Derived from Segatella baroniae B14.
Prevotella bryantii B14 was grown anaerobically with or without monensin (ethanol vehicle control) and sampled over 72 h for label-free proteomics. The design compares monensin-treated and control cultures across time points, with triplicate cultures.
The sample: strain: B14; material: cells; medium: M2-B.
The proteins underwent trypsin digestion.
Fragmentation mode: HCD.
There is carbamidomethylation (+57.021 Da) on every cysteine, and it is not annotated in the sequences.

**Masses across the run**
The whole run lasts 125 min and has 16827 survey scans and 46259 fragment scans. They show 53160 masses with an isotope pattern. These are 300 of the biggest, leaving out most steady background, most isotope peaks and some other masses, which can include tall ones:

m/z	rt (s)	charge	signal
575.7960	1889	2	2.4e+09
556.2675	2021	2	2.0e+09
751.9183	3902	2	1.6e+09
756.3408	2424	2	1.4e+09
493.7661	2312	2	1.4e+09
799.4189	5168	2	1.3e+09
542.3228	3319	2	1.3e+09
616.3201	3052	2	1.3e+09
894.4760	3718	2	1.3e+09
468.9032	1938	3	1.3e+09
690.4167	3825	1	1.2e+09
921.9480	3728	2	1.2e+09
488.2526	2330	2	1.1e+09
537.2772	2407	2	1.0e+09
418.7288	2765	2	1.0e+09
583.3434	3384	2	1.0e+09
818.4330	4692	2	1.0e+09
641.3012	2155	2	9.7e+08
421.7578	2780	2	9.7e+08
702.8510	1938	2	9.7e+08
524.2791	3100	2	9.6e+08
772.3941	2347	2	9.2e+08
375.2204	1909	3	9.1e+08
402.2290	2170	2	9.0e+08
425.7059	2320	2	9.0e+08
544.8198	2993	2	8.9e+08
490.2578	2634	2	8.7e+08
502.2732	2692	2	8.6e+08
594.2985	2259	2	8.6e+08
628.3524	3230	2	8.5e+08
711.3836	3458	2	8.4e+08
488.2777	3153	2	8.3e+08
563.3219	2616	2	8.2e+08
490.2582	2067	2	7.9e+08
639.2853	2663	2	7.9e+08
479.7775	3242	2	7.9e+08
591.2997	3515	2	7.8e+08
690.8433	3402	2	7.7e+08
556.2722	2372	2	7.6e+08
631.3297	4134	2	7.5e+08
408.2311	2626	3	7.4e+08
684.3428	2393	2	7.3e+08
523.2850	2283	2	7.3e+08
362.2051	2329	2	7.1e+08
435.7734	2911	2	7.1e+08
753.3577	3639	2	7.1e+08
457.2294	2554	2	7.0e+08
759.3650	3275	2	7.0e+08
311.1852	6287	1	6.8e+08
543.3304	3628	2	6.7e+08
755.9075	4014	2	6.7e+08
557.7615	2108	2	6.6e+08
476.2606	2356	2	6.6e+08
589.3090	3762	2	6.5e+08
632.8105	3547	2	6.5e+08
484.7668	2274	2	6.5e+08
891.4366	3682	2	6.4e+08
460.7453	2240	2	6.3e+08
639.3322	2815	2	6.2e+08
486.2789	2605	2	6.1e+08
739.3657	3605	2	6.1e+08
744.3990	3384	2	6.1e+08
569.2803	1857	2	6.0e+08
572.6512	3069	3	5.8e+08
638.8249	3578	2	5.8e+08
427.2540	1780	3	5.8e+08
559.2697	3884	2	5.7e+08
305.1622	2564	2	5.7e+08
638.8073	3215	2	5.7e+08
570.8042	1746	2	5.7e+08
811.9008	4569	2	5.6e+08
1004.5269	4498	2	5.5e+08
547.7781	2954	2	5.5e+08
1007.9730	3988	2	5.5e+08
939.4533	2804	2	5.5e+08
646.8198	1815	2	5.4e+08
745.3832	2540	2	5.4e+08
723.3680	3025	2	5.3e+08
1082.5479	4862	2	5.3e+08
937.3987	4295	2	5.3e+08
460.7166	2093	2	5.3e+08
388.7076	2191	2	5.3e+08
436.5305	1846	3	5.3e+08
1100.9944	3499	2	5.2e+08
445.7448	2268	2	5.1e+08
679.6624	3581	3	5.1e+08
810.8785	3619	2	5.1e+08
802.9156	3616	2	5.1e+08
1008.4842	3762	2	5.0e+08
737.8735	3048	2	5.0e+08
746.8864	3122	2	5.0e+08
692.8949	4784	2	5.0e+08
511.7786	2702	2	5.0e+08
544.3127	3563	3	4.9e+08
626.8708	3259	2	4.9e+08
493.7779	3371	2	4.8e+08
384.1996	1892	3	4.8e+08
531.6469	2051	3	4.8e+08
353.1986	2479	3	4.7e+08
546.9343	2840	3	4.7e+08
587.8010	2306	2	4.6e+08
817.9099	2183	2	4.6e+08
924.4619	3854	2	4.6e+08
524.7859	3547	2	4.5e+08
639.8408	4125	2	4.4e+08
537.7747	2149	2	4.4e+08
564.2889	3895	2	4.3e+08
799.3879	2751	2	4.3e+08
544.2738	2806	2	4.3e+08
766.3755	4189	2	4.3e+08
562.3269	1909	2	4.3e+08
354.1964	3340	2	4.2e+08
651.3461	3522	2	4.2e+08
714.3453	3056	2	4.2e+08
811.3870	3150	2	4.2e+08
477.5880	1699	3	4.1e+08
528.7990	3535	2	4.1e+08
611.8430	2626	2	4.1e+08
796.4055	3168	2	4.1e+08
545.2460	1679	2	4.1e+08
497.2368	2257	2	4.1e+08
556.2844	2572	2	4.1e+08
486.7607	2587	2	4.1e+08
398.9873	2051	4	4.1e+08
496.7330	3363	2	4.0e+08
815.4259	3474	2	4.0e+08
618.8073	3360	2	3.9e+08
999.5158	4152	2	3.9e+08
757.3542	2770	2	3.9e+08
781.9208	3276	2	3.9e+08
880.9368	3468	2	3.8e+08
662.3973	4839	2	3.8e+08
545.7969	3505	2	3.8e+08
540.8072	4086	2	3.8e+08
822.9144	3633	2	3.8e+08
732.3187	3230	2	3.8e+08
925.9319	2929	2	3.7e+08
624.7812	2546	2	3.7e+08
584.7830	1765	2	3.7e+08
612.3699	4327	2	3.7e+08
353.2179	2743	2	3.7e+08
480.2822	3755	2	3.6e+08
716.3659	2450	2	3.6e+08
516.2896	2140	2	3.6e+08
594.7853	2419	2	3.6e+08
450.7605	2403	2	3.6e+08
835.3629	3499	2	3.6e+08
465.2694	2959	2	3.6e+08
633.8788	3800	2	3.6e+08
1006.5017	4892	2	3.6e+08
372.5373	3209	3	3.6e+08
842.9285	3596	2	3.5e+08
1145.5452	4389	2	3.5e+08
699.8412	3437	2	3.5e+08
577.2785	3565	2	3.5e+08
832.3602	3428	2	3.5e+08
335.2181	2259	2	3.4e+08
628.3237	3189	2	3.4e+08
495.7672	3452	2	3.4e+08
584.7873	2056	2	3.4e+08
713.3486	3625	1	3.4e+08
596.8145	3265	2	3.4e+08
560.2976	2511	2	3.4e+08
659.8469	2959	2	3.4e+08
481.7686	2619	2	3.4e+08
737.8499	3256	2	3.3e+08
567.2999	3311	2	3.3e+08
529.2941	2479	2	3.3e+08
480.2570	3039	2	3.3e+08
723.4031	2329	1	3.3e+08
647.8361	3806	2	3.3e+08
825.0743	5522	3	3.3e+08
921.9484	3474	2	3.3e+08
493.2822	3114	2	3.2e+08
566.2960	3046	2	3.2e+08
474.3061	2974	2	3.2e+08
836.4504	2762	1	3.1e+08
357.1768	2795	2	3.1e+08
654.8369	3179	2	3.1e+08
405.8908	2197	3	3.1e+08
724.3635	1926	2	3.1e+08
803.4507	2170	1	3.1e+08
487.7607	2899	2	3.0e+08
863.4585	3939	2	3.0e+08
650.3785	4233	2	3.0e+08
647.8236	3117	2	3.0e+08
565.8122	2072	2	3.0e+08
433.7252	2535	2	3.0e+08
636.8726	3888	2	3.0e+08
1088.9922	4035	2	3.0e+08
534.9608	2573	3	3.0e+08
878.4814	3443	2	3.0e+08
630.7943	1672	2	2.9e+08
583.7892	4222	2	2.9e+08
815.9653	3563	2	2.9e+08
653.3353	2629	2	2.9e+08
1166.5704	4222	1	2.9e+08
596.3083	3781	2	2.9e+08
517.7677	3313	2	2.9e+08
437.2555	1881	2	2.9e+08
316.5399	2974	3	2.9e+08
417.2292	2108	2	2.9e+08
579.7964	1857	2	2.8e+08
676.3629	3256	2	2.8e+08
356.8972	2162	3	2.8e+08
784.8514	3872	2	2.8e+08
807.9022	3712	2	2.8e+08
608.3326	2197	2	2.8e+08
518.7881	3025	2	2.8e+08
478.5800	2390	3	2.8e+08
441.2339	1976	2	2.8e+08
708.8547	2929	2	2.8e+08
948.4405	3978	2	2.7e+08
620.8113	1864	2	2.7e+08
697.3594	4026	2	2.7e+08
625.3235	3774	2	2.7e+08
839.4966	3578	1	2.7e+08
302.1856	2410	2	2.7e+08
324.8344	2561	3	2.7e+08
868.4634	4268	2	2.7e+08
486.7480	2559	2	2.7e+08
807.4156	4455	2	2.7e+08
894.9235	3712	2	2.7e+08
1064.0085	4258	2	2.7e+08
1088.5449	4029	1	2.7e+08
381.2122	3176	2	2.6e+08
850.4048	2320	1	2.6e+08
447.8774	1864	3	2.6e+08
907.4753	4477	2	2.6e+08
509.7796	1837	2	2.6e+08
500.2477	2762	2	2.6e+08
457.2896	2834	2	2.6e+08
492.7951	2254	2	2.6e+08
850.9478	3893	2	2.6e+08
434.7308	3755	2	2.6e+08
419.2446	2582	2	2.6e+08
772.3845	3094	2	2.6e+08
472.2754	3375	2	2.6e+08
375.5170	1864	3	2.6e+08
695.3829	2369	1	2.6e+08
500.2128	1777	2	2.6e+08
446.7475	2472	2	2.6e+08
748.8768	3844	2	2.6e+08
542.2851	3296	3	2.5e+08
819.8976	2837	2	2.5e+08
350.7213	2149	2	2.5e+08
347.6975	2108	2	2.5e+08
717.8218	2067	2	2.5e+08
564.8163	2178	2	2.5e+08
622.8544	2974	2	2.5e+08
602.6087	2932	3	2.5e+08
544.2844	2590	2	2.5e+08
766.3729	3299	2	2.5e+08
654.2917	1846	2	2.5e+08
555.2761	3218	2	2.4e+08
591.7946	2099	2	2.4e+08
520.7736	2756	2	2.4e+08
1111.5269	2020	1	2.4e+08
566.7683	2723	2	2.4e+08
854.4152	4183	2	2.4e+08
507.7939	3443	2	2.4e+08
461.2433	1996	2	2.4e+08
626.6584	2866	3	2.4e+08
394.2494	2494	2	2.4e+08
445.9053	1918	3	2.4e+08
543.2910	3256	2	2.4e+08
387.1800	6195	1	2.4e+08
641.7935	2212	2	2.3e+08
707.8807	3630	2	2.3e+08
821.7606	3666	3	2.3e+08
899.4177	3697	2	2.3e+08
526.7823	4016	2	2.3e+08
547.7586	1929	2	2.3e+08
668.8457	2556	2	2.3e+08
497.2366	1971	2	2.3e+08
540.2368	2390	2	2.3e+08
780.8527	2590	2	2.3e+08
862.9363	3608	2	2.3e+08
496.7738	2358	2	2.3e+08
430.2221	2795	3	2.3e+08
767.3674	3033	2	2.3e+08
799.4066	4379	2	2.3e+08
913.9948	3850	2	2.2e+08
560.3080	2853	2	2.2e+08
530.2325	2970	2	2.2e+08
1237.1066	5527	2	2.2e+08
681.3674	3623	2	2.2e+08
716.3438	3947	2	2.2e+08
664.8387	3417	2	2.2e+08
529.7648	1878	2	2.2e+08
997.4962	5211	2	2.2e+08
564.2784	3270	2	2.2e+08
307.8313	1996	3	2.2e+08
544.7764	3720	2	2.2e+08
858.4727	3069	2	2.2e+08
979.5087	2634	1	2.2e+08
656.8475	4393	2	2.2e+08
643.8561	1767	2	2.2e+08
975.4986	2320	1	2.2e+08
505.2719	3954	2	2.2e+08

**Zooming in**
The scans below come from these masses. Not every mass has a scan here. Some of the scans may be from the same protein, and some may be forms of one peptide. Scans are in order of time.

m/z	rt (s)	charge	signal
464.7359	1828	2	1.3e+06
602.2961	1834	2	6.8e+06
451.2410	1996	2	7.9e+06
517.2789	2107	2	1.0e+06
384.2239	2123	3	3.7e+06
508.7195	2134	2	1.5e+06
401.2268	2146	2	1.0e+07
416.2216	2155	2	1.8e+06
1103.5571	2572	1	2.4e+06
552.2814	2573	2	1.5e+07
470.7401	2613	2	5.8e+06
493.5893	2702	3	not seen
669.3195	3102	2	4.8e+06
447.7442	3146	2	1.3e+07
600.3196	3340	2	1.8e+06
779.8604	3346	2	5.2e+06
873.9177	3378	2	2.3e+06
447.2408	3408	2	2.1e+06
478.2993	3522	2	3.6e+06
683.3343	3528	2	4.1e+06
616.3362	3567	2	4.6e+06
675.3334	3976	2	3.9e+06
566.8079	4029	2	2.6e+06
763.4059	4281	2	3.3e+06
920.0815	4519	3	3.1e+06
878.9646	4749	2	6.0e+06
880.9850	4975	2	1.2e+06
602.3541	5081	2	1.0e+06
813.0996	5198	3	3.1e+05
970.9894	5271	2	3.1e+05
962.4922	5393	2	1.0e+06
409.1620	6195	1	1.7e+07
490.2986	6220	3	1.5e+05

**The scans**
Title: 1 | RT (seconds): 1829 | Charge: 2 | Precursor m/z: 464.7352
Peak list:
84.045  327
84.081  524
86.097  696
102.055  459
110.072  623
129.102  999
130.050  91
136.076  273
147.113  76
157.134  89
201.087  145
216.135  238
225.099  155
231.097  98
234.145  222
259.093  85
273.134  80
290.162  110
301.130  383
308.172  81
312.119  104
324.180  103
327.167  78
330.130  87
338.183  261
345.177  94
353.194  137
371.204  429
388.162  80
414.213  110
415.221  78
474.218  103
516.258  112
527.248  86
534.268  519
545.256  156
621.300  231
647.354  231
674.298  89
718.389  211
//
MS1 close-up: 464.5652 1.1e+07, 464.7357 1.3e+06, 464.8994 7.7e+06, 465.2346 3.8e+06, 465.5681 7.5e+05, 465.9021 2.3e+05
Proposed peptide: unassigned

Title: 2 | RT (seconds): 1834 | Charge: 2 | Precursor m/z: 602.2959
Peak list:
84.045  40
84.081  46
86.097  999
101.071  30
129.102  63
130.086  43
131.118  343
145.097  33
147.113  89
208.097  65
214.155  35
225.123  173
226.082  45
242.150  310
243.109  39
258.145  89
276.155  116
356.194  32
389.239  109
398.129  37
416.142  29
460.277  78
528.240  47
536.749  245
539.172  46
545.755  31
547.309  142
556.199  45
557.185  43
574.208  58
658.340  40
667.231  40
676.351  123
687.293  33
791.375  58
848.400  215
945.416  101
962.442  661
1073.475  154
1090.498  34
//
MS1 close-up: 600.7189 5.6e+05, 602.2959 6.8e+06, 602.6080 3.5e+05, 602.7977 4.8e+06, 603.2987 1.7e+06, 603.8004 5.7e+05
Proposed peptide: IQNGDESAIEK
P(correct): 99%
Other candidates: none
Peak labels:
- imm(E-H2O), 84.045
- imm(K-NH3), 84.081
- imm(L/I), 86.097
- imm(Q), 101.071
- y1-H2O, 129.102
- y1-NH3, 130.086
- y1, 147.113
- a2, 214.155
- b2-NH3, 225.123
- b2, 242.150
- internal-QN, 243.109
- y2-H2O, 258.145
- y2, 276.155
- b3, 356.194
- y3, 389.239
- internal-NGDE, 416.142
- y4, 460.277
- b5, 528.240
- y10-H2O++, 536.749
- y10++, 545.755
- y5, 547.309
- y6-H2O, 658.340
- y6, 676.351
- y7, 791.375
- y8, 848.400
- y9-NH3, 945.416
- y9, 962.442
- y10-NH3, 1073.475
- y10, 1090.498

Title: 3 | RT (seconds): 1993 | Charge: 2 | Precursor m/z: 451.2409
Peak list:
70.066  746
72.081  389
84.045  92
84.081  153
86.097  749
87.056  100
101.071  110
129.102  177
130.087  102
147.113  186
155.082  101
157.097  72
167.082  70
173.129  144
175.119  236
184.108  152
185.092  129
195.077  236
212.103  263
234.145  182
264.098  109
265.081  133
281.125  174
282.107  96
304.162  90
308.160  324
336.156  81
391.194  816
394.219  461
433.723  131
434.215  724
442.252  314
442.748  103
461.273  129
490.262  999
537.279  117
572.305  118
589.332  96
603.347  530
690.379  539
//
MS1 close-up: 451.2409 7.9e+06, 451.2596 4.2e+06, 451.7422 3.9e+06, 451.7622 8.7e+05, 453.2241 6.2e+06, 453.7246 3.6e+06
Proposed peptide: NPSIVSER
P(correct): 99%
Other candidates: none
Peak labels:
- imm(P), 70.066
- imm(V), 72.081
- imm(E-H2O), 84.045
- imm(L/I), 86.097
- a1, 87.056
- internal-PS-CO, 157.097
- internal-PS-H2O, 167.082
- y1, 175.119
- a2, 184.108
- internal-PS, 185.092
- b2-NH3, 195.077
- b2, 212.103
- b3-H2O, 281.125
- b3-NH3, 282.107
- y2, 304.162
- y3, 391.194
- y7++, 394.219
- y4, 490.262
- y5, 603.347
- y6, 690.379

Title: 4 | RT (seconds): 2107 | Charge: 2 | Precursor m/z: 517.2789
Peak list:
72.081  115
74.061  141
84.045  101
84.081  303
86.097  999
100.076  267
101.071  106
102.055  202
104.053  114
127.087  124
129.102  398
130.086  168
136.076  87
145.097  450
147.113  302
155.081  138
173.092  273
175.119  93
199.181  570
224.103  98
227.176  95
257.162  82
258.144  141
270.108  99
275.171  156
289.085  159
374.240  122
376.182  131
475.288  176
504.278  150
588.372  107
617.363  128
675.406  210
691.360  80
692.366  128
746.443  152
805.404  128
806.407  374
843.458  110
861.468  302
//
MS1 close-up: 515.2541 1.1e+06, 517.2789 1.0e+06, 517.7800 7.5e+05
Proposed peptide: QETSLTLNK
P(correct): 95%
Other candidates: none
Peak labels:
- imm(T), 74.061
- imm(E-H2O), 84.045
- imm(K-NH3), 84.081
- imm(L/I), 86.097
- a1, 101.071
- imm(E), 102.055
- y1-H2O, 129.102
- y1-NH3, 130.086
- y1, 147.113
- y3, 374.240
- y4, 475.288
- y5, 588.372
- y6, 675.406

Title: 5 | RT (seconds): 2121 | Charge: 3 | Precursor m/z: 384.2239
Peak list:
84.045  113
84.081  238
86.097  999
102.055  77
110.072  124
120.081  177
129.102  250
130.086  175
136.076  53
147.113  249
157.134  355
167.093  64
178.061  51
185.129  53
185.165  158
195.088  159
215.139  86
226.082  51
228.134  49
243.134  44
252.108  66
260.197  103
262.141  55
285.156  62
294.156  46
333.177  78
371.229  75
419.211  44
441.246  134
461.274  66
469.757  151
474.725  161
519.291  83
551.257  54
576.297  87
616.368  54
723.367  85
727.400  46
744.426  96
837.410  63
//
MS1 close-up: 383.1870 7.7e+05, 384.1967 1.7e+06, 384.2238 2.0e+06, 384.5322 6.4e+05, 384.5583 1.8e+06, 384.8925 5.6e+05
Proposed peptide: LVGHQEVQIK
P(correct): 99%
Other candidates: none
Peak labels:
- imm(E-H2O), 84.045
- imm(K-NH3), 84.081
- imm(L/I), 86.097
- imm(E), 102.055
- imm(H), 110.072
- y1-H2O, 129.102
- y1-NH3, 130.086
- y1, 147.113
- internal-GH-CO, 167.093
- a2, 185.165
- internal-GH, 195.088
- internal-VQ, 228.134
- y2, 260.197
- internal-VGH, 294.156
- y3-NH3, 371.229
- y7++, 441.246
- y8++, 469.757
- y9++, 519.291
- y5, 616.368
- y6-NH3, 727.400
- y6, 744.426
Another precursor seems to contribute: ALENFDKADK, 3+, precursor 384.20. Ions: b2 185.129, y2 262.141, y3 333.177, y4 461.274, y5 576.297, y6 723.367, y7 837.410

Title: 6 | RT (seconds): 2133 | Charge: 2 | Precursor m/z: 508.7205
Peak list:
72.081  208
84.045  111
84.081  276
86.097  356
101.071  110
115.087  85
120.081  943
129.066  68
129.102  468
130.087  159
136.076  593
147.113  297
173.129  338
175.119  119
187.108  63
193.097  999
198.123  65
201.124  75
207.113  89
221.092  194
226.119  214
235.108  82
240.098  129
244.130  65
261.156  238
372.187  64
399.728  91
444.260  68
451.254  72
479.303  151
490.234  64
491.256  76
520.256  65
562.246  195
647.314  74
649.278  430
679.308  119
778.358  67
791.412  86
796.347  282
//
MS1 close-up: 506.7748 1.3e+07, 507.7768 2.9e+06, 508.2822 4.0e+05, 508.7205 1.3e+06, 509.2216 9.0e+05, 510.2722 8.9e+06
Proposed peptide: GYFSGDENK
P(correct): 99%
Other candidates: none
Peak labels:
- imm(E-H2O), 84.045
- imm(K-NH3), 84.081
- imm(F), 120.081
- y1-H2O, 129.102
- y1-NH3, 130.087
- imm(Y), 136.076
- y1, 147.113
- a2, 193.097
- internal-FS-CO, 207.113
- b2, 221.092
- internal-FS, 235.108
- y2-NH3, 244.130
- y2, 261.156
- y3-H2O, 372.187
- y5, 562.246
- y6, 649.278
- y7, 796.347

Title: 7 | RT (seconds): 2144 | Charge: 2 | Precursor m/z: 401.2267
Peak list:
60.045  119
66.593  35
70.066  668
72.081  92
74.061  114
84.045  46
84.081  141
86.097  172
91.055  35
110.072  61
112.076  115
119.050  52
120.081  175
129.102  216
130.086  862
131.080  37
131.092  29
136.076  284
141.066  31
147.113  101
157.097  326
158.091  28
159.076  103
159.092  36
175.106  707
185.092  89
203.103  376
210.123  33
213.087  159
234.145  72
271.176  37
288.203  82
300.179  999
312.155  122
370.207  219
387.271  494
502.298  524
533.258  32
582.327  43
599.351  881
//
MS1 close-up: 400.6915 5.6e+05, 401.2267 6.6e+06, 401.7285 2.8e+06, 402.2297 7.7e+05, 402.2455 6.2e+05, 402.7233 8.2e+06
Proposed peptide: TTPDVIR
P(correct): 99%
Other candidates: none
Peak labels:
- imm(P), 70.066
- imm(V), 72.081
- a1, 74.061
- imm(L/I), 86.097
- y1-NH3, 158.091
- a2, 175.106
- b2-H2O, 185.092
- b2, 203.103
- internal-PD, 213.087
- y2-NH3, 271.176
- y2, 288.203
- y5++, 300.179
- internal-PDV, 312.155
- y3, 387.271
- y4, 502.298
- y5-NH3, 582.327
- y5, 599.351

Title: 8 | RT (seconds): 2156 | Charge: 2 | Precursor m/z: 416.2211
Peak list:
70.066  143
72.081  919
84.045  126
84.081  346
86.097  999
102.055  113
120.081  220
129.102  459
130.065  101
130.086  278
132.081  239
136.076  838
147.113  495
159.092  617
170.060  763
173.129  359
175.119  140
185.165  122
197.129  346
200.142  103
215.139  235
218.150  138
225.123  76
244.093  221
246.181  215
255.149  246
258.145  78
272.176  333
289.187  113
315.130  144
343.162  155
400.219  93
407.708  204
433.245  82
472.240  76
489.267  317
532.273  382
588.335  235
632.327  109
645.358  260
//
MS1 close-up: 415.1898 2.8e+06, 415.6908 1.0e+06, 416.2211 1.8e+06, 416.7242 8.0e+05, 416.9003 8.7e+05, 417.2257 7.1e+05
Proposed peptide: WIDQAAK
P(correct): 99%
Other candidates: none
Peak labels:
- imm(Q-NH3), 84.045
- imm(K-NH3), 84.081
- imm(L/I), 86.097
- y1-H2O, 129.102
- y1-NH3, 130.086
- y1, 147.113
- imm(W), 159.092
- y2, 218.150
- a2, 272.176
- y3, 289.187
- internal-DQA, 315.130
- y4-NH3, 400.219
- precursor-NH3++, 407.708
- y5, 532.273
- y6, 645.358

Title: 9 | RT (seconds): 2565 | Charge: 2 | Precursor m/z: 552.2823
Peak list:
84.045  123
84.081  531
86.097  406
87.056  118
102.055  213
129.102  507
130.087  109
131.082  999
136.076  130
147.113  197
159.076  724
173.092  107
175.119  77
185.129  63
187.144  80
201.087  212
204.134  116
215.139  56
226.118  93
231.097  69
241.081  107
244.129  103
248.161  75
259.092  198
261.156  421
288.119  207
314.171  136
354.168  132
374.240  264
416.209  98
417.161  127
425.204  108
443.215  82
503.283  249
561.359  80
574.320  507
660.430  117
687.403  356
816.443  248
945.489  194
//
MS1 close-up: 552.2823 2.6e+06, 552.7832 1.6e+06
Proposed peptide: SAEELAEINK
P(correct): 99%
Other candidates: none
Peak labels:
- imm(E-H2O), 84.045
- imm(K-NH3), 84.081
- imm(L/I), 86.097
- imm(N), 87.056
- imm(E), 102.055
- y1-H2O, 129.102
- y1-NH3, 130.087
- a2, 131.082
- y1, 147.113
- b2, 159.076
- internal-AE-CO, 173.092
- internal-LA, 185.129
- internal-AE, 201.087
- internal-EE-CO, 231.097
- internal-EE-H2O, 241.081
- y2-NH3, 244.129
- internal-EE, 259.092
- y2, 261.156
- b3, 288.119
- internal-ELA, 314.171
- y3, 374.240
- b4, 417.161
- internal-AEEL, 443.215
- y4, 503.283
- y5, 574.320
- y6, 687.403
- y7, 816.443
- y8, 945.489

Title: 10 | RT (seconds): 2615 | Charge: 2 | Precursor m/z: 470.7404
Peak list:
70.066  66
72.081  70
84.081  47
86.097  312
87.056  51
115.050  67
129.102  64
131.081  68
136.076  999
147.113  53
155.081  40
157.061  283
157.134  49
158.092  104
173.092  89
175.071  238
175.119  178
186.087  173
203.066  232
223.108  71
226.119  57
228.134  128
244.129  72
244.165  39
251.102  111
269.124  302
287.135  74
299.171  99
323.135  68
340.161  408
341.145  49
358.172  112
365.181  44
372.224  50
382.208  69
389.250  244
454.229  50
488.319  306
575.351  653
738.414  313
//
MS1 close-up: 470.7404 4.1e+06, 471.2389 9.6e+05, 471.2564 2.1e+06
Proposed peptide: SDYSVTIR
P(correct): 99%
Other candidates: none
Peak labels:
- imm(V), 72.081
- imm(L/I), 86.097
- imm(Y), 136.076
- y1-NH3, 158.092
- a2, 175.071
- y1, 175.119
- b2, 203.066
- internal-YS-CO, 223.108
- internal-YS, 251.102
- y3-NH3, 372.224
- y3, 389.250
- y4, 488.319
- y5, 575.351
- y6, 738.414

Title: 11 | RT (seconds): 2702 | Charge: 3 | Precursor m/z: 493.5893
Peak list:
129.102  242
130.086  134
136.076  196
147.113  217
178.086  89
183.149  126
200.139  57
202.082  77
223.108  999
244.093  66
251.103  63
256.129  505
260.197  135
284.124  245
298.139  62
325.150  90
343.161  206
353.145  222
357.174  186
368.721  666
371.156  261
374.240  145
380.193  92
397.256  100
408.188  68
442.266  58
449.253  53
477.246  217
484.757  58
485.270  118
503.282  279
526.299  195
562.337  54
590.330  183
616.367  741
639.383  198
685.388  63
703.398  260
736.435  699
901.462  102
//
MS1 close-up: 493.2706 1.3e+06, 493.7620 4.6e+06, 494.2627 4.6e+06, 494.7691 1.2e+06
Proposed peptide: LGYDKPSVDDIQK with an M+1 precursor
P(correct): 80%
Other candidates: none of these (confidence 20%)
Peak labels:
- y1-H2O, 129.102
- y1-NH3, 130.086
- imm(Y), 136.076
- y1, 147.113
- y4-H2O, 485.270
- y4, 503.282
- y8, 901.462

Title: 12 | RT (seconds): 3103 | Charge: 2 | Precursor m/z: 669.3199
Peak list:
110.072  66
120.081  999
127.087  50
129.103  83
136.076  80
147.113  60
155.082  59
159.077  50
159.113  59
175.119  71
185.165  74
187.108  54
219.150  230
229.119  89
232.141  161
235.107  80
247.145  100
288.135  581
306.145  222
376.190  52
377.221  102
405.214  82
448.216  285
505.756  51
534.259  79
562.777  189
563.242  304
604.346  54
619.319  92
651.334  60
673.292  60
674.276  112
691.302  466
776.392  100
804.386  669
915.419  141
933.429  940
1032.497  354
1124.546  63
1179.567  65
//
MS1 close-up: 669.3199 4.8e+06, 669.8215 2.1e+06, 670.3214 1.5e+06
Proposed peptide: ASFVELQDSEGR
P(correct): 99%
Other candidates: none
Peak labels:
- imm(F), 120.081
- b2, 159.077
- y1, 175.119
- internal-FV-CO, 219.150
- internal-VE, 229.119
- y2, 232.141
- internal-SF, 235.107
- internal-FV, 247.145
- b3-H2O, 288.135
- b3, 306.145
- internal-FVE, 376.190
- a4, 377.221
- b4, 405.214
- y4, 448.216
- b5, 534.259
- y5, 563.242
- y6-H2O, 673.292
- y6-NH3, 674.276
- y6, 691.302
- y7, 804.386
- y8-H2O, 915.419
- y8, 933.429
- y9, 1032.497
- y10, 1179.567

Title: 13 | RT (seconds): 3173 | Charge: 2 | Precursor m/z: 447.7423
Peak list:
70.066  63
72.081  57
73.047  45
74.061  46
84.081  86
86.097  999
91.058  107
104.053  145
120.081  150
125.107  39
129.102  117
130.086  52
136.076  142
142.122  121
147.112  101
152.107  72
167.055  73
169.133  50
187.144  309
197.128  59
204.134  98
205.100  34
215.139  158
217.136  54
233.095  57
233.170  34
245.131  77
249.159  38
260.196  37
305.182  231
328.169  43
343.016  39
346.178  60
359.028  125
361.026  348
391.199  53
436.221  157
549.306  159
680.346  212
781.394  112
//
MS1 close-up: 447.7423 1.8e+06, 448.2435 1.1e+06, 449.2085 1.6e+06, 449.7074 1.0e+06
Proposed peptide: LTMLMTGK
P(correct): 99%
Other candidates: none
Peak labels:
- imm(T), 74.061
- imm(K-NH3), 84.081
- imm(L/I), 86.097
- imm(M), 104.053
- y1-H2O, 129.102
- y1-NH3, 130.086
- y1, 147.112
- a2, 187.144
- b2-H2O, 197.128
- y2, 204.134
- internal-TM-CO, 205.100
- b2, 215.139
- internal-ML-CO, 217.136
- internal-TM, 233.095
- internal-ML, 245.131
- y3, 305.182
- b3-H2O, 328.169
- b3, 346.178
- y7++, 391.199
- y4, 436.221
- y5, 549.306
- y6, 680.346
- y7, 781.394

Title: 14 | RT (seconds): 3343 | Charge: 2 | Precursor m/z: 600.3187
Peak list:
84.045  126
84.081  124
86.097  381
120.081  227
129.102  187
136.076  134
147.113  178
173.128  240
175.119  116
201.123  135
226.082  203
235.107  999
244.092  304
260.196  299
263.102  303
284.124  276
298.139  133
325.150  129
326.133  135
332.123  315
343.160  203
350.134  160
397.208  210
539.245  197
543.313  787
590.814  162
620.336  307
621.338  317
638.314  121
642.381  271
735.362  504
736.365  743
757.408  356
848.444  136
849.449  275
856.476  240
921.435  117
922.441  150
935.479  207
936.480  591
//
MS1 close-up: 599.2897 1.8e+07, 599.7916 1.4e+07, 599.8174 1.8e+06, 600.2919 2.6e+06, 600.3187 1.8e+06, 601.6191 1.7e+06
Proposed peptide: QDVVDVPADLK with an M+1 precursor
P(correct): 99%
Other candidates: none
Peak labels:
- imm(Q-NH3), 84.045
- imm(K-NH3), 84.081
- imm(L/I), 86.097
- y1-H2O, 129.102
- y1, 147.113
- b2-H2O, 226.082
- b2, 244.092
- y2, 260.196
- internal-PAD, 284.124
- b3-H2O, 325.150
- b3-NH3, 326.133
- b3, 343.160
- internal-PADL, 397.208
- b5-H2O, 539.245
- y5, 543.313
- precursor-H2O++, 590.814
- b6-H2O, 638.314
- y6, 642.381
- b7-H2O, 735.362
- b7-H2O isotope, 736.365
- y7, 757.408
- y8, 856.476
- b9-H2O, 921.435
- b9-H2O isotope, 922.441

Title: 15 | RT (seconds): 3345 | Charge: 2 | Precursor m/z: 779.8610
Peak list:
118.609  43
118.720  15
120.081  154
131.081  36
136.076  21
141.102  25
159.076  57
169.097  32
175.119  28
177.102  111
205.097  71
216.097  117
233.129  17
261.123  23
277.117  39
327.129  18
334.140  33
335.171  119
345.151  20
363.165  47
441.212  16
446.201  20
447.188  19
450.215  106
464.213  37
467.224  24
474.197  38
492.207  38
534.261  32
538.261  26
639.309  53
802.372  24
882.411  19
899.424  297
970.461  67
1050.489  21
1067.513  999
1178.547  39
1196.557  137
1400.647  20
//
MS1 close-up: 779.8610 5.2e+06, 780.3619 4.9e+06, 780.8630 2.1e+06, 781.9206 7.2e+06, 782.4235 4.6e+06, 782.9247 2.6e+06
Proposed peptide: SAGFEPAPYTAYER
P(correct): 99%
Other candidates: none
Peak labels:
- imm(F), 120.081
- a2, 131.081
- imm(Y), 136.076
- internal-PA-CO, 141.102
- b2, 159.076
- internal-PA, 169.097
- y1, 175.119
- internal-GF-CO, 177.102
- internal-GF, 205.097
- b3, 216.097
- internal-PY-CO, 233.129
- internal-PY, 261.123
- internal-FE, 277.117
- internal-GFE, 334.140
- a4, 335.171
- b4-H2O, 345.151
- b4, 363.165
- y7-H2O++, 441.212
- y7++, 450.215
- a5, 464.213
- y3, 467.224
- b5-H2O, 474.197
- b5, 492.207
- y9++, 534.261
- y4, 538.261
- y5, 639.309
- y6, 802.372
- y7, 899.424
- y8, 970.461
- y9-NH3, 1050.489
- y9, 1067.513
- y10-H2O, 1178.547
- y10, 1196.557
- y12, 1400.647

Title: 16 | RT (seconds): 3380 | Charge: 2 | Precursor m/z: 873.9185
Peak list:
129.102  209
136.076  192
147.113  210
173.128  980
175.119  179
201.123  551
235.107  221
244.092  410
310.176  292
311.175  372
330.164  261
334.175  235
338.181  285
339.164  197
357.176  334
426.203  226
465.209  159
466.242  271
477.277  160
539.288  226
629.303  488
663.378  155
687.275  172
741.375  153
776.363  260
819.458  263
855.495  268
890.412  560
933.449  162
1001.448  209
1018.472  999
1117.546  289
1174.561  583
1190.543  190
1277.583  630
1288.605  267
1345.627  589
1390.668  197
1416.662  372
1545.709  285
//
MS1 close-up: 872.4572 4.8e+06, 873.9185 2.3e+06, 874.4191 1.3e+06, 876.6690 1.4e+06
Proposed peptide: ENLLSEQEEQELSAK
P(correct): 90%
Other candidates: none
Peak labels:
- y1-H2O, 129.102
- y1, 147.113
- y2-NH3, 201.123
- b2, 244.092
- internal-LSE, 330.164
- b3-H2O, 339.164
- b3, 357.176
- y8, 933.449
- y10, 1190.543
- y11, 1277.583
- y12, 1390.668

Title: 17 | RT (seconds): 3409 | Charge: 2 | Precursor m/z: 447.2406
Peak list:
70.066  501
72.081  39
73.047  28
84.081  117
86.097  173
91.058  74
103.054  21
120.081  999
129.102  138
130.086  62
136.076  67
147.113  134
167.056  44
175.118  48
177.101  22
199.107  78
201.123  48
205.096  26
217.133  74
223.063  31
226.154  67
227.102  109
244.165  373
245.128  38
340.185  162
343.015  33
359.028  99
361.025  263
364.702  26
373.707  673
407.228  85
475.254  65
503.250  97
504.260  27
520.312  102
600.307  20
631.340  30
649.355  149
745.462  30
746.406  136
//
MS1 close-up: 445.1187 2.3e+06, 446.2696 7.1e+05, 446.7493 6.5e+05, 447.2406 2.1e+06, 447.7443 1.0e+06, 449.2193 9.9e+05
Proposed peptide: FPELYPK
P(correct): 99%
Other candidates: none
Peak labels:
- imm(P), 70.066
- imm(K-NH3), 84.081
- imm(L/I), 86.097
- imm(F), 120.081
- y1-H2O, 129.102
- y1-NH3, 130.086
- imm(Y), 136.076
- y1, 147.113
- internal-PE-CO, 199.107
- a2, 217.133
- y2-H2O, 226.154
- internal-PE, 227.102
- y2, 244.165
- b2, 245.128
- internal-PEL, 340.185
- y6-H2O++, 364.702
- y6++, 373.707
- y3, 407.228
- internal-PELY, 503.250
- y4, 520.312
- y5-H2O, 631.340
- y5, 649.355
- y6, 746.406

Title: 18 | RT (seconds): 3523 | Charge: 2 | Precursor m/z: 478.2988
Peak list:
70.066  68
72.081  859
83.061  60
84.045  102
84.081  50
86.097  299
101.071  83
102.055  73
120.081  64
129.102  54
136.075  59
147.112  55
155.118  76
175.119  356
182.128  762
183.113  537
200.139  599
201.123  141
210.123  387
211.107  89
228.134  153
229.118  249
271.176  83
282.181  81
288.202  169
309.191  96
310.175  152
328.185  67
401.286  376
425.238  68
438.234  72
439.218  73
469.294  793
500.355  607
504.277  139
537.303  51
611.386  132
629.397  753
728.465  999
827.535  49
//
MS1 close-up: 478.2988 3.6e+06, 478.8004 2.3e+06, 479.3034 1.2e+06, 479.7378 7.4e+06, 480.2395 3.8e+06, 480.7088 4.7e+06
Proposed peptide: QVVEVLLR
P(correct): 99%
Other candidates: none
Peak labels:
- imm(V), 72.081
- imm(E-H2O), 84.045
- imm(L/I), 86.097
- a1, 101.071
- imm(E), 102.055
- y1, 175.119
- a2, 200.139
- internal-VE-CO, 201.123
- b2-H2O, 210.123
- b2-NH3, 211.107
- b2, 228.134
- internal-VE, 229.118
- y2-NH3, 271.176
- y2, 288.202
- b3-H2O, 309.191
- b3-NH3, 310.175
- internal-VVE, 328.185
- y3, 401.286
- b4-H2O, 438.234
- b4-NH3, 439.218
- precursor-H2O++, 469.294
- y4, 500.355
- b5-H2O, 537.303
- y5-H2O, 611.386
- y5, 629.397
- y6, 728.465
- y7, 827.535

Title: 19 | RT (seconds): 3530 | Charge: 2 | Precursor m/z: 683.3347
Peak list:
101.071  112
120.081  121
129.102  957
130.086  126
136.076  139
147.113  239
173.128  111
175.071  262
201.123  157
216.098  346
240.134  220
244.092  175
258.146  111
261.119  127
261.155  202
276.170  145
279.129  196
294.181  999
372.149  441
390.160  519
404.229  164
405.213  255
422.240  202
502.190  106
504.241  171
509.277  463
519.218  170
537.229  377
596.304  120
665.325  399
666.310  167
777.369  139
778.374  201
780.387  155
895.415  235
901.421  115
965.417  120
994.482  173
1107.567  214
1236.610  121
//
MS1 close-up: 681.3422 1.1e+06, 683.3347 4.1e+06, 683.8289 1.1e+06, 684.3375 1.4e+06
Proposed peptide: LSVTPEWQM[Oxidation]MK
P(correct): 50%
Other candidates: LSVTPEWQMM[Oxidation]K (confidence 40%)
Peak labels under the best match:
- imm(Q), 101.071
- y1-H2O, 129.102
- y1-NH3, 130.086
- y1, 147.113
- a2, 173.128
- b2, 201.123
- y7-CH4SO, 901.421
- y7, 965.417

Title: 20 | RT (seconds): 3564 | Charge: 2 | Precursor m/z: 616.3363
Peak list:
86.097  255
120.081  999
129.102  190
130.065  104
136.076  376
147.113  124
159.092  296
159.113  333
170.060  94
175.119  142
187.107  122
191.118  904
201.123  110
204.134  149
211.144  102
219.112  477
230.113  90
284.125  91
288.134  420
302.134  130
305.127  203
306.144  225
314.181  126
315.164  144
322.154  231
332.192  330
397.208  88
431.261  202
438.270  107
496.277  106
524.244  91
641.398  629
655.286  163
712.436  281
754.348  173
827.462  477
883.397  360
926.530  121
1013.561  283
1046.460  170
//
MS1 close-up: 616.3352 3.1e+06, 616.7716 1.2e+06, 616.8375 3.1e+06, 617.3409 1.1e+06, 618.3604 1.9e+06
Proposed peptide: AFSVDAPLVQGK
P(correct): 99%
Other candidates: none
Peak labels:
- imm(L/I), 86.097
- imm(F), 120.081
- y1-H2O, 129.102
- y1, 147.113
- y2-NH3, 187.107
- a2, 191.118
- y2, 204.134
- internal-PL, 211.144
- b2, 219.112
- internal-DAP, 284.125
- b3-H2O, 288.134
- internal-SVD, 302.134
- b3, 306.144
- y3-H2O, 314.181
- y3-NH3, 315.164
- y3, 332.192
- internal-DAPL, 397.208
- y4, 431.261
- internal-PLVQ, 438.270
- y6, 641.398
- y7, 712.436
- y8, 827.462
- y9, 926.530
- y10, 1013.561

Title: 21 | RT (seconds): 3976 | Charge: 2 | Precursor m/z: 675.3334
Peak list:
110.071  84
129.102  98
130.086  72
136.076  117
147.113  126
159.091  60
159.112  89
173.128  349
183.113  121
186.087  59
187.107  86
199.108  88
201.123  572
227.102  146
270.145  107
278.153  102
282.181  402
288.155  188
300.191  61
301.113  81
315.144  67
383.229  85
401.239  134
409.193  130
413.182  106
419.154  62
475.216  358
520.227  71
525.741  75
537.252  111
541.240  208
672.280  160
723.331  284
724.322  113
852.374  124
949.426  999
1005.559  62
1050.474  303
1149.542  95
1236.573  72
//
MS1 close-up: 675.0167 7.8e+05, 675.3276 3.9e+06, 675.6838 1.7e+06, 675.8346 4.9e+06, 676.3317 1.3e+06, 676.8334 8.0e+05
Proposed peptide: LSVTPEWQMMK
P(correct): 99%
Other candidates: none
Peak labels:
- y1-H2O, 129.102
- y1-NH3, 130.086
- y1, 147.113
- imm(W), 159.091
- internal-SV-CO, 159.112
- a2, 173.128
- b2-H2O, 183.113
- internal-SV, 187.107
- internal-TP, 199.108
- b2, 201.123
- internal-PE, 227.102
- internal-SVT-H2O, 270.145
- y2, 278.153
- b3-H2O, 282.181
- internal-SVT, 288.155
- b3, 300.191
- internal-WQ, 315.144
- b4-H2O, 383.229
- b4, 401.239
- y3, 409.193
- internal-PEW, 413.182
- y7++, 475.216
- y4-NH3, 520.227
- y8++, 525.741
- y4, 537.252
- internal-PEWQ, 541.240
- internal-PEWQM, 672.280
- y5, 723.331
- y6, 852.374
- y7, 949.426
- y8, 1050.474
- y9, 1149.542
- y10, 1236.573

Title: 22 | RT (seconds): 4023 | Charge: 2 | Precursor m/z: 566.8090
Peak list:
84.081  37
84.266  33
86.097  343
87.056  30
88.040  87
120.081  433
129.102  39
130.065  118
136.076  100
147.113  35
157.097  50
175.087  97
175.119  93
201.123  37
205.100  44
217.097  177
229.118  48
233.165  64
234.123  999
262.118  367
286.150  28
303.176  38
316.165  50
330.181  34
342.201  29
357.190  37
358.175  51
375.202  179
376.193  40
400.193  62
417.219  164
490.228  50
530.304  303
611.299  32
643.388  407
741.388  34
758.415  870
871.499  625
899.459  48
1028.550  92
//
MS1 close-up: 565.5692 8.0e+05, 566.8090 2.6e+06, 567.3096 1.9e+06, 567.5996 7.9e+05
Proposed peptide: NFIDIINQR
P(correct): 99%
Other candidates: none
Peak labels:
- imm(L/I), 86.097
- a1, 87.056
- imm(D), 88.040
- imm(F), 120.081
- y1, 175.119
- internal-ID-CO, 201.123
- internal-ID, 229.118
- a2, 234.123
- b2, 262.118
- y2-NH3, 286.150
- y2, 303.176
- internal-IDI, 342.201
- b3-H2O, 357.190
- b3-NH3, 358.175
- b3, 375.202
- y3-NH3, 400.193
- y3, 417.219
- b4, 490.228
- y4, 530.304
- y5, 643.388
- y6-NH3, 741.388
- y6, 758.415
- y7, 871.499

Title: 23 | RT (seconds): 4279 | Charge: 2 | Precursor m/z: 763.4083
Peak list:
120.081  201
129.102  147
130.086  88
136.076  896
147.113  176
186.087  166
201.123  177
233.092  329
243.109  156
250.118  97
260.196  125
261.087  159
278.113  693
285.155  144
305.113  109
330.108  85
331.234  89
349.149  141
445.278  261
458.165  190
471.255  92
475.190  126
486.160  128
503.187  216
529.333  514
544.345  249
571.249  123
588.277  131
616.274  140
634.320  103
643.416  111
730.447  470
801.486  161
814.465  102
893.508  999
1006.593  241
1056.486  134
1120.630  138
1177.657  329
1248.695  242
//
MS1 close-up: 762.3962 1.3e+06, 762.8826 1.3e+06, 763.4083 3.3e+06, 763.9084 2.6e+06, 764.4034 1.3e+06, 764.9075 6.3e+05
Proposed peptide: YNAGNIYSVVNAIK
P(correct): 90%
Other candidates: none
Peak labels:
- y1-H2O, 129.102
- y1-NH3, 130.086
- imm(Y), 136.076
- y1, 147.113
- internal-NA, 186.087
- internal-NAG, 243.109
- a2, 250.118
- y2, 260.196
- b2-NH3, 261.087
- b2, 278.113
- internal-GNI, 285.155
- y3, 331.234
- b3, 349.149
- y4, 445.278
- b5-NH3, 503.187
- y5, 544.345
- b6-NH3, 616.274
- y6, 643.416
- y7, 730.447
- y8, 893.508
- y9, 1006.593
- y10, 1120.630
- y11, 1177.657
- y12, 1248.695

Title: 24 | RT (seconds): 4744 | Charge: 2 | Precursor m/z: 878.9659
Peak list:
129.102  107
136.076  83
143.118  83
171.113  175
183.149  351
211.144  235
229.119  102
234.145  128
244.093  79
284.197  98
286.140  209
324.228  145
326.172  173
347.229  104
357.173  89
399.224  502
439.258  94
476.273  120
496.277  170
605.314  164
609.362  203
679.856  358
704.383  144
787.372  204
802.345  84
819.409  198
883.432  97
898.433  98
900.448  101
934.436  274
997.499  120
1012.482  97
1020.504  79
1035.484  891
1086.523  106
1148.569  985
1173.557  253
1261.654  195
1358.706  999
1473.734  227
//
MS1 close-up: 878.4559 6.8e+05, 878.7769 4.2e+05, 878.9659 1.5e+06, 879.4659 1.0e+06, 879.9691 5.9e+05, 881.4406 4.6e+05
Proposed peptide: LGIDPILTDDVEELSK
P(correct): 99%
Other candidates: none
Peak labels:
- y1-H2O, 129.102
- a2, 143.118
- b2, 171.113
- internal-PI-CO, 183.149
- internal-PI, 211.144
- internal-ID, 229.119
- y2, 234.145
- b3, 284.197
- internal-GID, 286.140
- internal-PIL, 324.228
- internal-IDP, 326.172
- y3, 347.229
- b4, 399.224
- internal-IDPI, 439.258
- y4, 476.273
- b5, 496.277
- y5, 605.314
- b6, 609.362
- y12++, 679.856
- y6, 704.383
- y7, 819.409
- y8, 934.436
- y9, 1035.484
- y10, 1148.569
- y11, 1261.654
- y12, 1358.706
- y13, 1473.734

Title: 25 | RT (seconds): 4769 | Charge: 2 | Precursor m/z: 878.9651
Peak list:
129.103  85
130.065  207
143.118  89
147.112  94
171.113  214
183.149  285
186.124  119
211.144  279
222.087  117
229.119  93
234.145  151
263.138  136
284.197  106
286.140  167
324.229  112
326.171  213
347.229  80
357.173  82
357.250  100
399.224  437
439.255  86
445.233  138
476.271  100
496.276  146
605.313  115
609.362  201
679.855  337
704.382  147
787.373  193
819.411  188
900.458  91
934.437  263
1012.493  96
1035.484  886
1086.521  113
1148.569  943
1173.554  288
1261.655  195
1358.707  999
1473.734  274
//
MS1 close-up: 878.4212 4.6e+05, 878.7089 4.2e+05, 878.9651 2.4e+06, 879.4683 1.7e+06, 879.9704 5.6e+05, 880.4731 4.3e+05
Same precursor as scan 24 and at about the same time. Recurring here: scan 24's y7, y8, y9, y10, y11, y12, y12++ and y13.
Proposed peptide: LGIDPILTDDVEELSK
P(correct): 99%
Other candidates: none
Peak labels:
- y1-H2O, 129.103
- a2, 143.118
- y1, 147.112
- b2, 171.113
- internal-PI-CO, 183.149
- internal-PI, 211.144
- internal-ID, 229.119
- y2, 234.145
- b3, 284.197
- internal-GID, 286.140
- internal-PIL, 324.229
- internal-IDP, 326.171
- y3, 347.229
- b4, 399.224
- internal-IDPI, 439.255
- y4, 476.271
- b5, 496.276
- y5, 605.313
- b6, 609.362
- y12++, 679.855
- y6, 704.382
- y7, 819.411
- y8, 934.437
- y9, 1035.484
- y10, 1148.569
- y11, 1261.655
- y12, 1358.707
- y13, 1473.734

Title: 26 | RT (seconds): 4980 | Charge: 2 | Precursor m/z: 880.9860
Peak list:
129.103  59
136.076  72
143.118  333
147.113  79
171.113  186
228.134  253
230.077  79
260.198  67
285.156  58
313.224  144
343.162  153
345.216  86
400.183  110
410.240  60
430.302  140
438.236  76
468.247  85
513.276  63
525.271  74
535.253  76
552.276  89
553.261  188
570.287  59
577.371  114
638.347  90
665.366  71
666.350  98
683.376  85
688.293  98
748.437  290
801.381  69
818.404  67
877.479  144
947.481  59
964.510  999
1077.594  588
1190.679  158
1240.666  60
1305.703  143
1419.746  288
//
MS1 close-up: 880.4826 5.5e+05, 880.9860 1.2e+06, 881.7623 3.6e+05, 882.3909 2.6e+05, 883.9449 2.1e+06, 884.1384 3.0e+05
Proposed peptide: GLGINDLISEGNFGLIK with an M+1 precursor
P(correct): 99%
Other candidates: none
Peak labels:
- y1-H2O, 129.103
- a2, 143.118
- y1, 147.113
- b2, 171.113
- b3, 228.134
- internal-ND, 230.077
- y2, 260.198
- internal-GIN, 285.156
- internal-IND, 343.162
- internal-GIND, 400.183
- y4, 430.302
- b5-NH3, 438.236
- b6-H2O, 552.276
- b6-NH3, 553.261
- b6, 570.287
- y5, 577.371
- b7-H2O, 665.366
- b7-NH3, 666.350
- b7, 683.376
- y7, 748.437
- y8, 877.479
- y9-NH3, 947.481
- y9, 964.510
- y10, 1077.594
- y11, 1190.679
- y12, 1305.703
- y13, 1419.746

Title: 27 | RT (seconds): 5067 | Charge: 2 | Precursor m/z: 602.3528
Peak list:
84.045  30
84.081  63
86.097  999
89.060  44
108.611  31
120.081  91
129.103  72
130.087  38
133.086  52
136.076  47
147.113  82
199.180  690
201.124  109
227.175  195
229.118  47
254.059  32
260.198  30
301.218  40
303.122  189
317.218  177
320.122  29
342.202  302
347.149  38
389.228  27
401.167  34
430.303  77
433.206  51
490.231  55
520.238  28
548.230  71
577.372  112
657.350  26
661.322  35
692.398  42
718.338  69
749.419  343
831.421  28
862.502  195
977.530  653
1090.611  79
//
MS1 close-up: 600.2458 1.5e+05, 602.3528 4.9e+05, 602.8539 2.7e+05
Proposed peptide: LLDIGDFIGIK
P(correct): 99%
Other candidates: none
Peak labels:
- imm(K-NH3), 84.081
- imm(L/I), 86.097
- imm(F), 120.081
- y1-H2O, 129.103
- y1-NH3, 130.087
- y1, 147.113
- a2, 199.180
- internal-LD-CO, 201.124
- b2, 227.175
- internal-LD, 229.118
- y2, 260.198
- y3, 317.218
- internal-GDF, 320.122
- b3, 342.202
- internal-DIGD, 401.167
- y4, 430.303
- internal-IGDF, 433.206
- y5, 577.372
- y6, 692.398
- y7, 749.419
- y8, 862.502
- y9, 977.530
- y10, 1090.611

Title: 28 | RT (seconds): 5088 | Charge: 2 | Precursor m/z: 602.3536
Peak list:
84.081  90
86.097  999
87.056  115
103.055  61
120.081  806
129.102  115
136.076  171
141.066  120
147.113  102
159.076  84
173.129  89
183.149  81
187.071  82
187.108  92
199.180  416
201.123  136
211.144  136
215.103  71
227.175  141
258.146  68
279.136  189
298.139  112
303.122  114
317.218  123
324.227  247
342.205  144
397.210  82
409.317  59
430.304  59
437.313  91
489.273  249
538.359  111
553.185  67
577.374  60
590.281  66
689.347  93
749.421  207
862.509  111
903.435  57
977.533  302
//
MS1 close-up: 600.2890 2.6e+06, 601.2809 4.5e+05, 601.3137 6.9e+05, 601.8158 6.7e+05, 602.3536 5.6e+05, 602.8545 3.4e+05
The same precursor as scan 27 and at about the same time. Shared peaks include that scan's b3, y1, y3, y4, y5, y7, y8 and y9.
Proposed peptide: LLDIGDFIGIK
P(correct): 99%
Other candidates: none
Peak labels:
- imm(K-NH3), 84.081
- imm(L/I), 86.097
- imm(F), 120.081
- y1-H2O, 129.102
- y1, 147.113
- a2, 199.180
- b2, 227.175
- y3, 317.218
- b3, 342.205
- y4, 430.304
- y9++, 489.273
- y5, 577.374
- y7, 749.421
- y8, 862.509
- y9, 977.533

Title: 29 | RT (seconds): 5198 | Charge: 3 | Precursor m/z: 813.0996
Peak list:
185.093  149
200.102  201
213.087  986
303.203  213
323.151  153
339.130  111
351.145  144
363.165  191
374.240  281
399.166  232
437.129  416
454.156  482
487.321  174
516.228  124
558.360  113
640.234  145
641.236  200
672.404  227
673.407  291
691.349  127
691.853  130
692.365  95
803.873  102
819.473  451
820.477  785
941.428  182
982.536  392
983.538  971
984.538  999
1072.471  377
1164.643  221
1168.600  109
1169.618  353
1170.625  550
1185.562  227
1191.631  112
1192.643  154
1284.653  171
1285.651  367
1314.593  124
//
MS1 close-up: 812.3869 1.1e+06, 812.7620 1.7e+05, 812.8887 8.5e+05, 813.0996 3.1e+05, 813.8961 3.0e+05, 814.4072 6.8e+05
Proposed peptide: none found

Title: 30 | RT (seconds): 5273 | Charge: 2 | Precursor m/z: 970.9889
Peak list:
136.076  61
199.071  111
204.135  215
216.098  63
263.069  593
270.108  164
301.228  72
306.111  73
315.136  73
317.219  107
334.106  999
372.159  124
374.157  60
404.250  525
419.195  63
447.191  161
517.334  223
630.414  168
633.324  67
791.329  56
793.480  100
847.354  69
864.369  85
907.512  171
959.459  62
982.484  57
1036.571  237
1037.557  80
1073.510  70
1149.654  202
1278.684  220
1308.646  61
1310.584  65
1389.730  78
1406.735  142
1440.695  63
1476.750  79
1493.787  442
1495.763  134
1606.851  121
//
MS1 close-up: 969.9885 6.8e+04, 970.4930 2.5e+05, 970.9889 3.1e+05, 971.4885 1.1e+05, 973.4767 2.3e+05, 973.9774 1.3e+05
Proposed peptide: M[Oxidation]DALSQELENYLISLGK with an M+1 precursor
P(correct): 99%
Other candidates: none
Peak labels:
- imm(Y), 136.076
- b2-CH4SO, 199.071
- y2, 204.135
- internal-SQ, 216.098
- b2, 263.069
- b3-CH4SO, 270.108
- a3, 306.111
- y3, 317.219
- b3, 334.106
- y4, 404.250
- a4, 419.195
- b4, 447.191
- y5, 517.334
- y6, 630.414
- b7, 791.329
- y7, 793.480
- y8, 907.512
- y9, 1036.571
- y10, 1149.654
- y11, 1278.684
- y12-NH3, 1389.730
- y12, 1406.735
- y13-NH3, 1476.750
- y13, 1493.787
- y14, 1606.851

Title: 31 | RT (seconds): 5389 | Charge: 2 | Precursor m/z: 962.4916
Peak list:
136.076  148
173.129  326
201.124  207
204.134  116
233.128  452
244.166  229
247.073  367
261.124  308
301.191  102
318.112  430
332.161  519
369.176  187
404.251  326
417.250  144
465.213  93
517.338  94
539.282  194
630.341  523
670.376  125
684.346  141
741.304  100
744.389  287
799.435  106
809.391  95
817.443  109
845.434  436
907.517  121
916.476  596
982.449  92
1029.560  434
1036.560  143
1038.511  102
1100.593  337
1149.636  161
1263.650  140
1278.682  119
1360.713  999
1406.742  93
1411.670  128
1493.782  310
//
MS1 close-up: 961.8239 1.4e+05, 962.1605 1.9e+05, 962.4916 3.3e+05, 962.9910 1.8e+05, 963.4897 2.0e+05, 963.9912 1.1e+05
Proposed peptide: MDALSQELENYLISLGK
P(correct): 99%
Other candidates: none
Peak labels:
- imm(Y), 136.076
- y2, 204.134
- b2, 247.073
- b3, 318.112
- y4, 404.251
- y5, 517.338
- y8, 907.517
- y9, 1036.560
- y10, 1149.636
- y11, 1278.682
- y12, 1406.742
- y13, 1493.782

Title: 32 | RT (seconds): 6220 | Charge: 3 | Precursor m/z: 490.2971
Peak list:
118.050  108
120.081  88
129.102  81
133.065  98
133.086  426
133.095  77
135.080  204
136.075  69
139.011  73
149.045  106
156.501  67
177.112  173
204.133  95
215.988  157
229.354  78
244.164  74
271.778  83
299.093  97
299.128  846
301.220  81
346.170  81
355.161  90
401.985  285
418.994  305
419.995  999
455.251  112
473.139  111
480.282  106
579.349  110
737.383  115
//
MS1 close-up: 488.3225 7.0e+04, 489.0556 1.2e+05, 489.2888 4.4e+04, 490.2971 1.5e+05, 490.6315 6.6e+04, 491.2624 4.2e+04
Proposed peptide: unassigned

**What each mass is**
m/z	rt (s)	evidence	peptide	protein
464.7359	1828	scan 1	unassigned	-
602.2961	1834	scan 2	IQNGDESAIEK	sigA
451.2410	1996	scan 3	NPSIVSER	Uncharacterized protein (D8DVK8)
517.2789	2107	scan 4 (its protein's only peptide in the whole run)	QETSLTLNK	Glycosyltransferase, group 2 family (D8DW50) (rests on one peptide)
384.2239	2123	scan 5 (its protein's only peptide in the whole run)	LVGHQEVQIK	Type 9 secretion system plug protein N-terminal domain-containing protein (D8DWQ1) (rests on one peptide)
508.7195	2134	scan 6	GYFSGDENK	M6 family metalloprotease domain protein (D8DZ41)
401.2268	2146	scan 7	TTPDVIR	Uncharacterized protein (D8DVK8)
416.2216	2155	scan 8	WIDQAAK	lysS
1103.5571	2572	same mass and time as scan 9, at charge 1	SAEELAEINK	Uncharacterized protein (D8DVK8)
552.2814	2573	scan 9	SAEELAEINK	Uncharacterized protein (D8DVK8)
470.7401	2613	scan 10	SDYSVTIR	M6 family metalloprotease domain protein (D8DZ41)
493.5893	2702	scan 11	LGYDKPSVDDIQK with an M+1 precursor (uncertain)	lysS, if the peptide is right
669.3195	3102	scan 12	ASFVELQDSEGR	lysS
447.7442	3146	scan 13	LTMLMTGK	lysS
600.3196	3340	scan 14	QDVVDVPADLK with an M+1 precursor	M6 family metalloprotease domain protein (D8DZ41)
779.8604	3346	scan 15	SAGFEPAPYTAYER	M6 family metalloprotease domain protein (D8DZ41)
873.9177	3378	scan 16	ENLLSEQEEQELSAK	sigA
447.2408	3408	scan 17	FPELYPK	M6 family metalloprotease domain protein (D8DZ41)
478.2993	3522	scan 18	QVVEVLLR	Uncharacterized protein (D8DVK8)
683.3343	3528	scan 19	LSVTPEWQM[Oxidation]MK (site uncertain)	Uncharacterized protein (D8DVK8)
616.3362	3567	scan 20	AFSVDAPLVQGK	sigA
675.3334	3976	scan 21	LSVTPEWQMMK	Uncharacterized protein (D8DVK8)
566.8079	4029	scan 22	NFIDIINQR	hisH
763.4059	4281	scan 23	YNAGNIYSVVNAIK	hisH
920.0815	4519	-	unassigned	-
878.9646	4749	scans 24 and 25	LGIDPILTDDVEELSK	hisH
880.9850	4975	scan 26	GLGINDLISEGNFGLIK with an M+1 precursor	sigA
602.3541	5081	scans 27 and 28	LLDIGDFIGIK	lysS
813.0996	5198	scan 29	unassigned	-
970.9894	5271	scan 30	M[Oxidation]DALSQELENYLISLGK with an M+1 precursor	Uncharacterized protein (D8DVK8)
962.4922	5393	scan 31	MDALSQELENYLISLGK	Uncharacterized protein (D8DVK8)
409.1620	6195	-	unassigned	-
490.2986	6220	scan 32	unassigned	-

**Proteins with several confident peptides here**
- Scans 2, 16, 20 and 26: 4 peptides of RNA polymerase sigma-43 factor (sigA, D8E080, Segatella baroniae). These scans cover residues 28-53, 73-89 and 142-153 of its 251 residues.
- Scans 3, 7, 9, 18, 19, 21, 30 and 31: 6 peptides of Uncharacterized protein (PBR_1614, D8DVK8, Segatella baroniae). These scans cover residues 1-25, 58-82 and 84-94 of its 101 residues.
- Scans 6, 10, 14, 15 and 17: 5 peptides of M6 family metalloprotease domain protein (PBR_2754, D8DZ41, Segatella baroniae). These scans cover residues 336-349, 507-517, 677-684 and 709-724 of its 824 residues.
- Scans 8, 12, 13, 27 and 28: 4 peptides of Lysine--tRNA ligase (lysS, D8DW81, Segatella baroniae). These scans cover residues 69-80, 106-116, 479-486 and 570-576 of its 576 residues. Scan 11 may belong here too.
- Scans 22, 23, 24 and 25: 3 peptides of Imidazole glycerol phosphate synthase subunit HisH (hisH, D8DY85, Segatella baroniae). These scans cover residues 8-21, 23-38 and 195-203 of its 203 residues.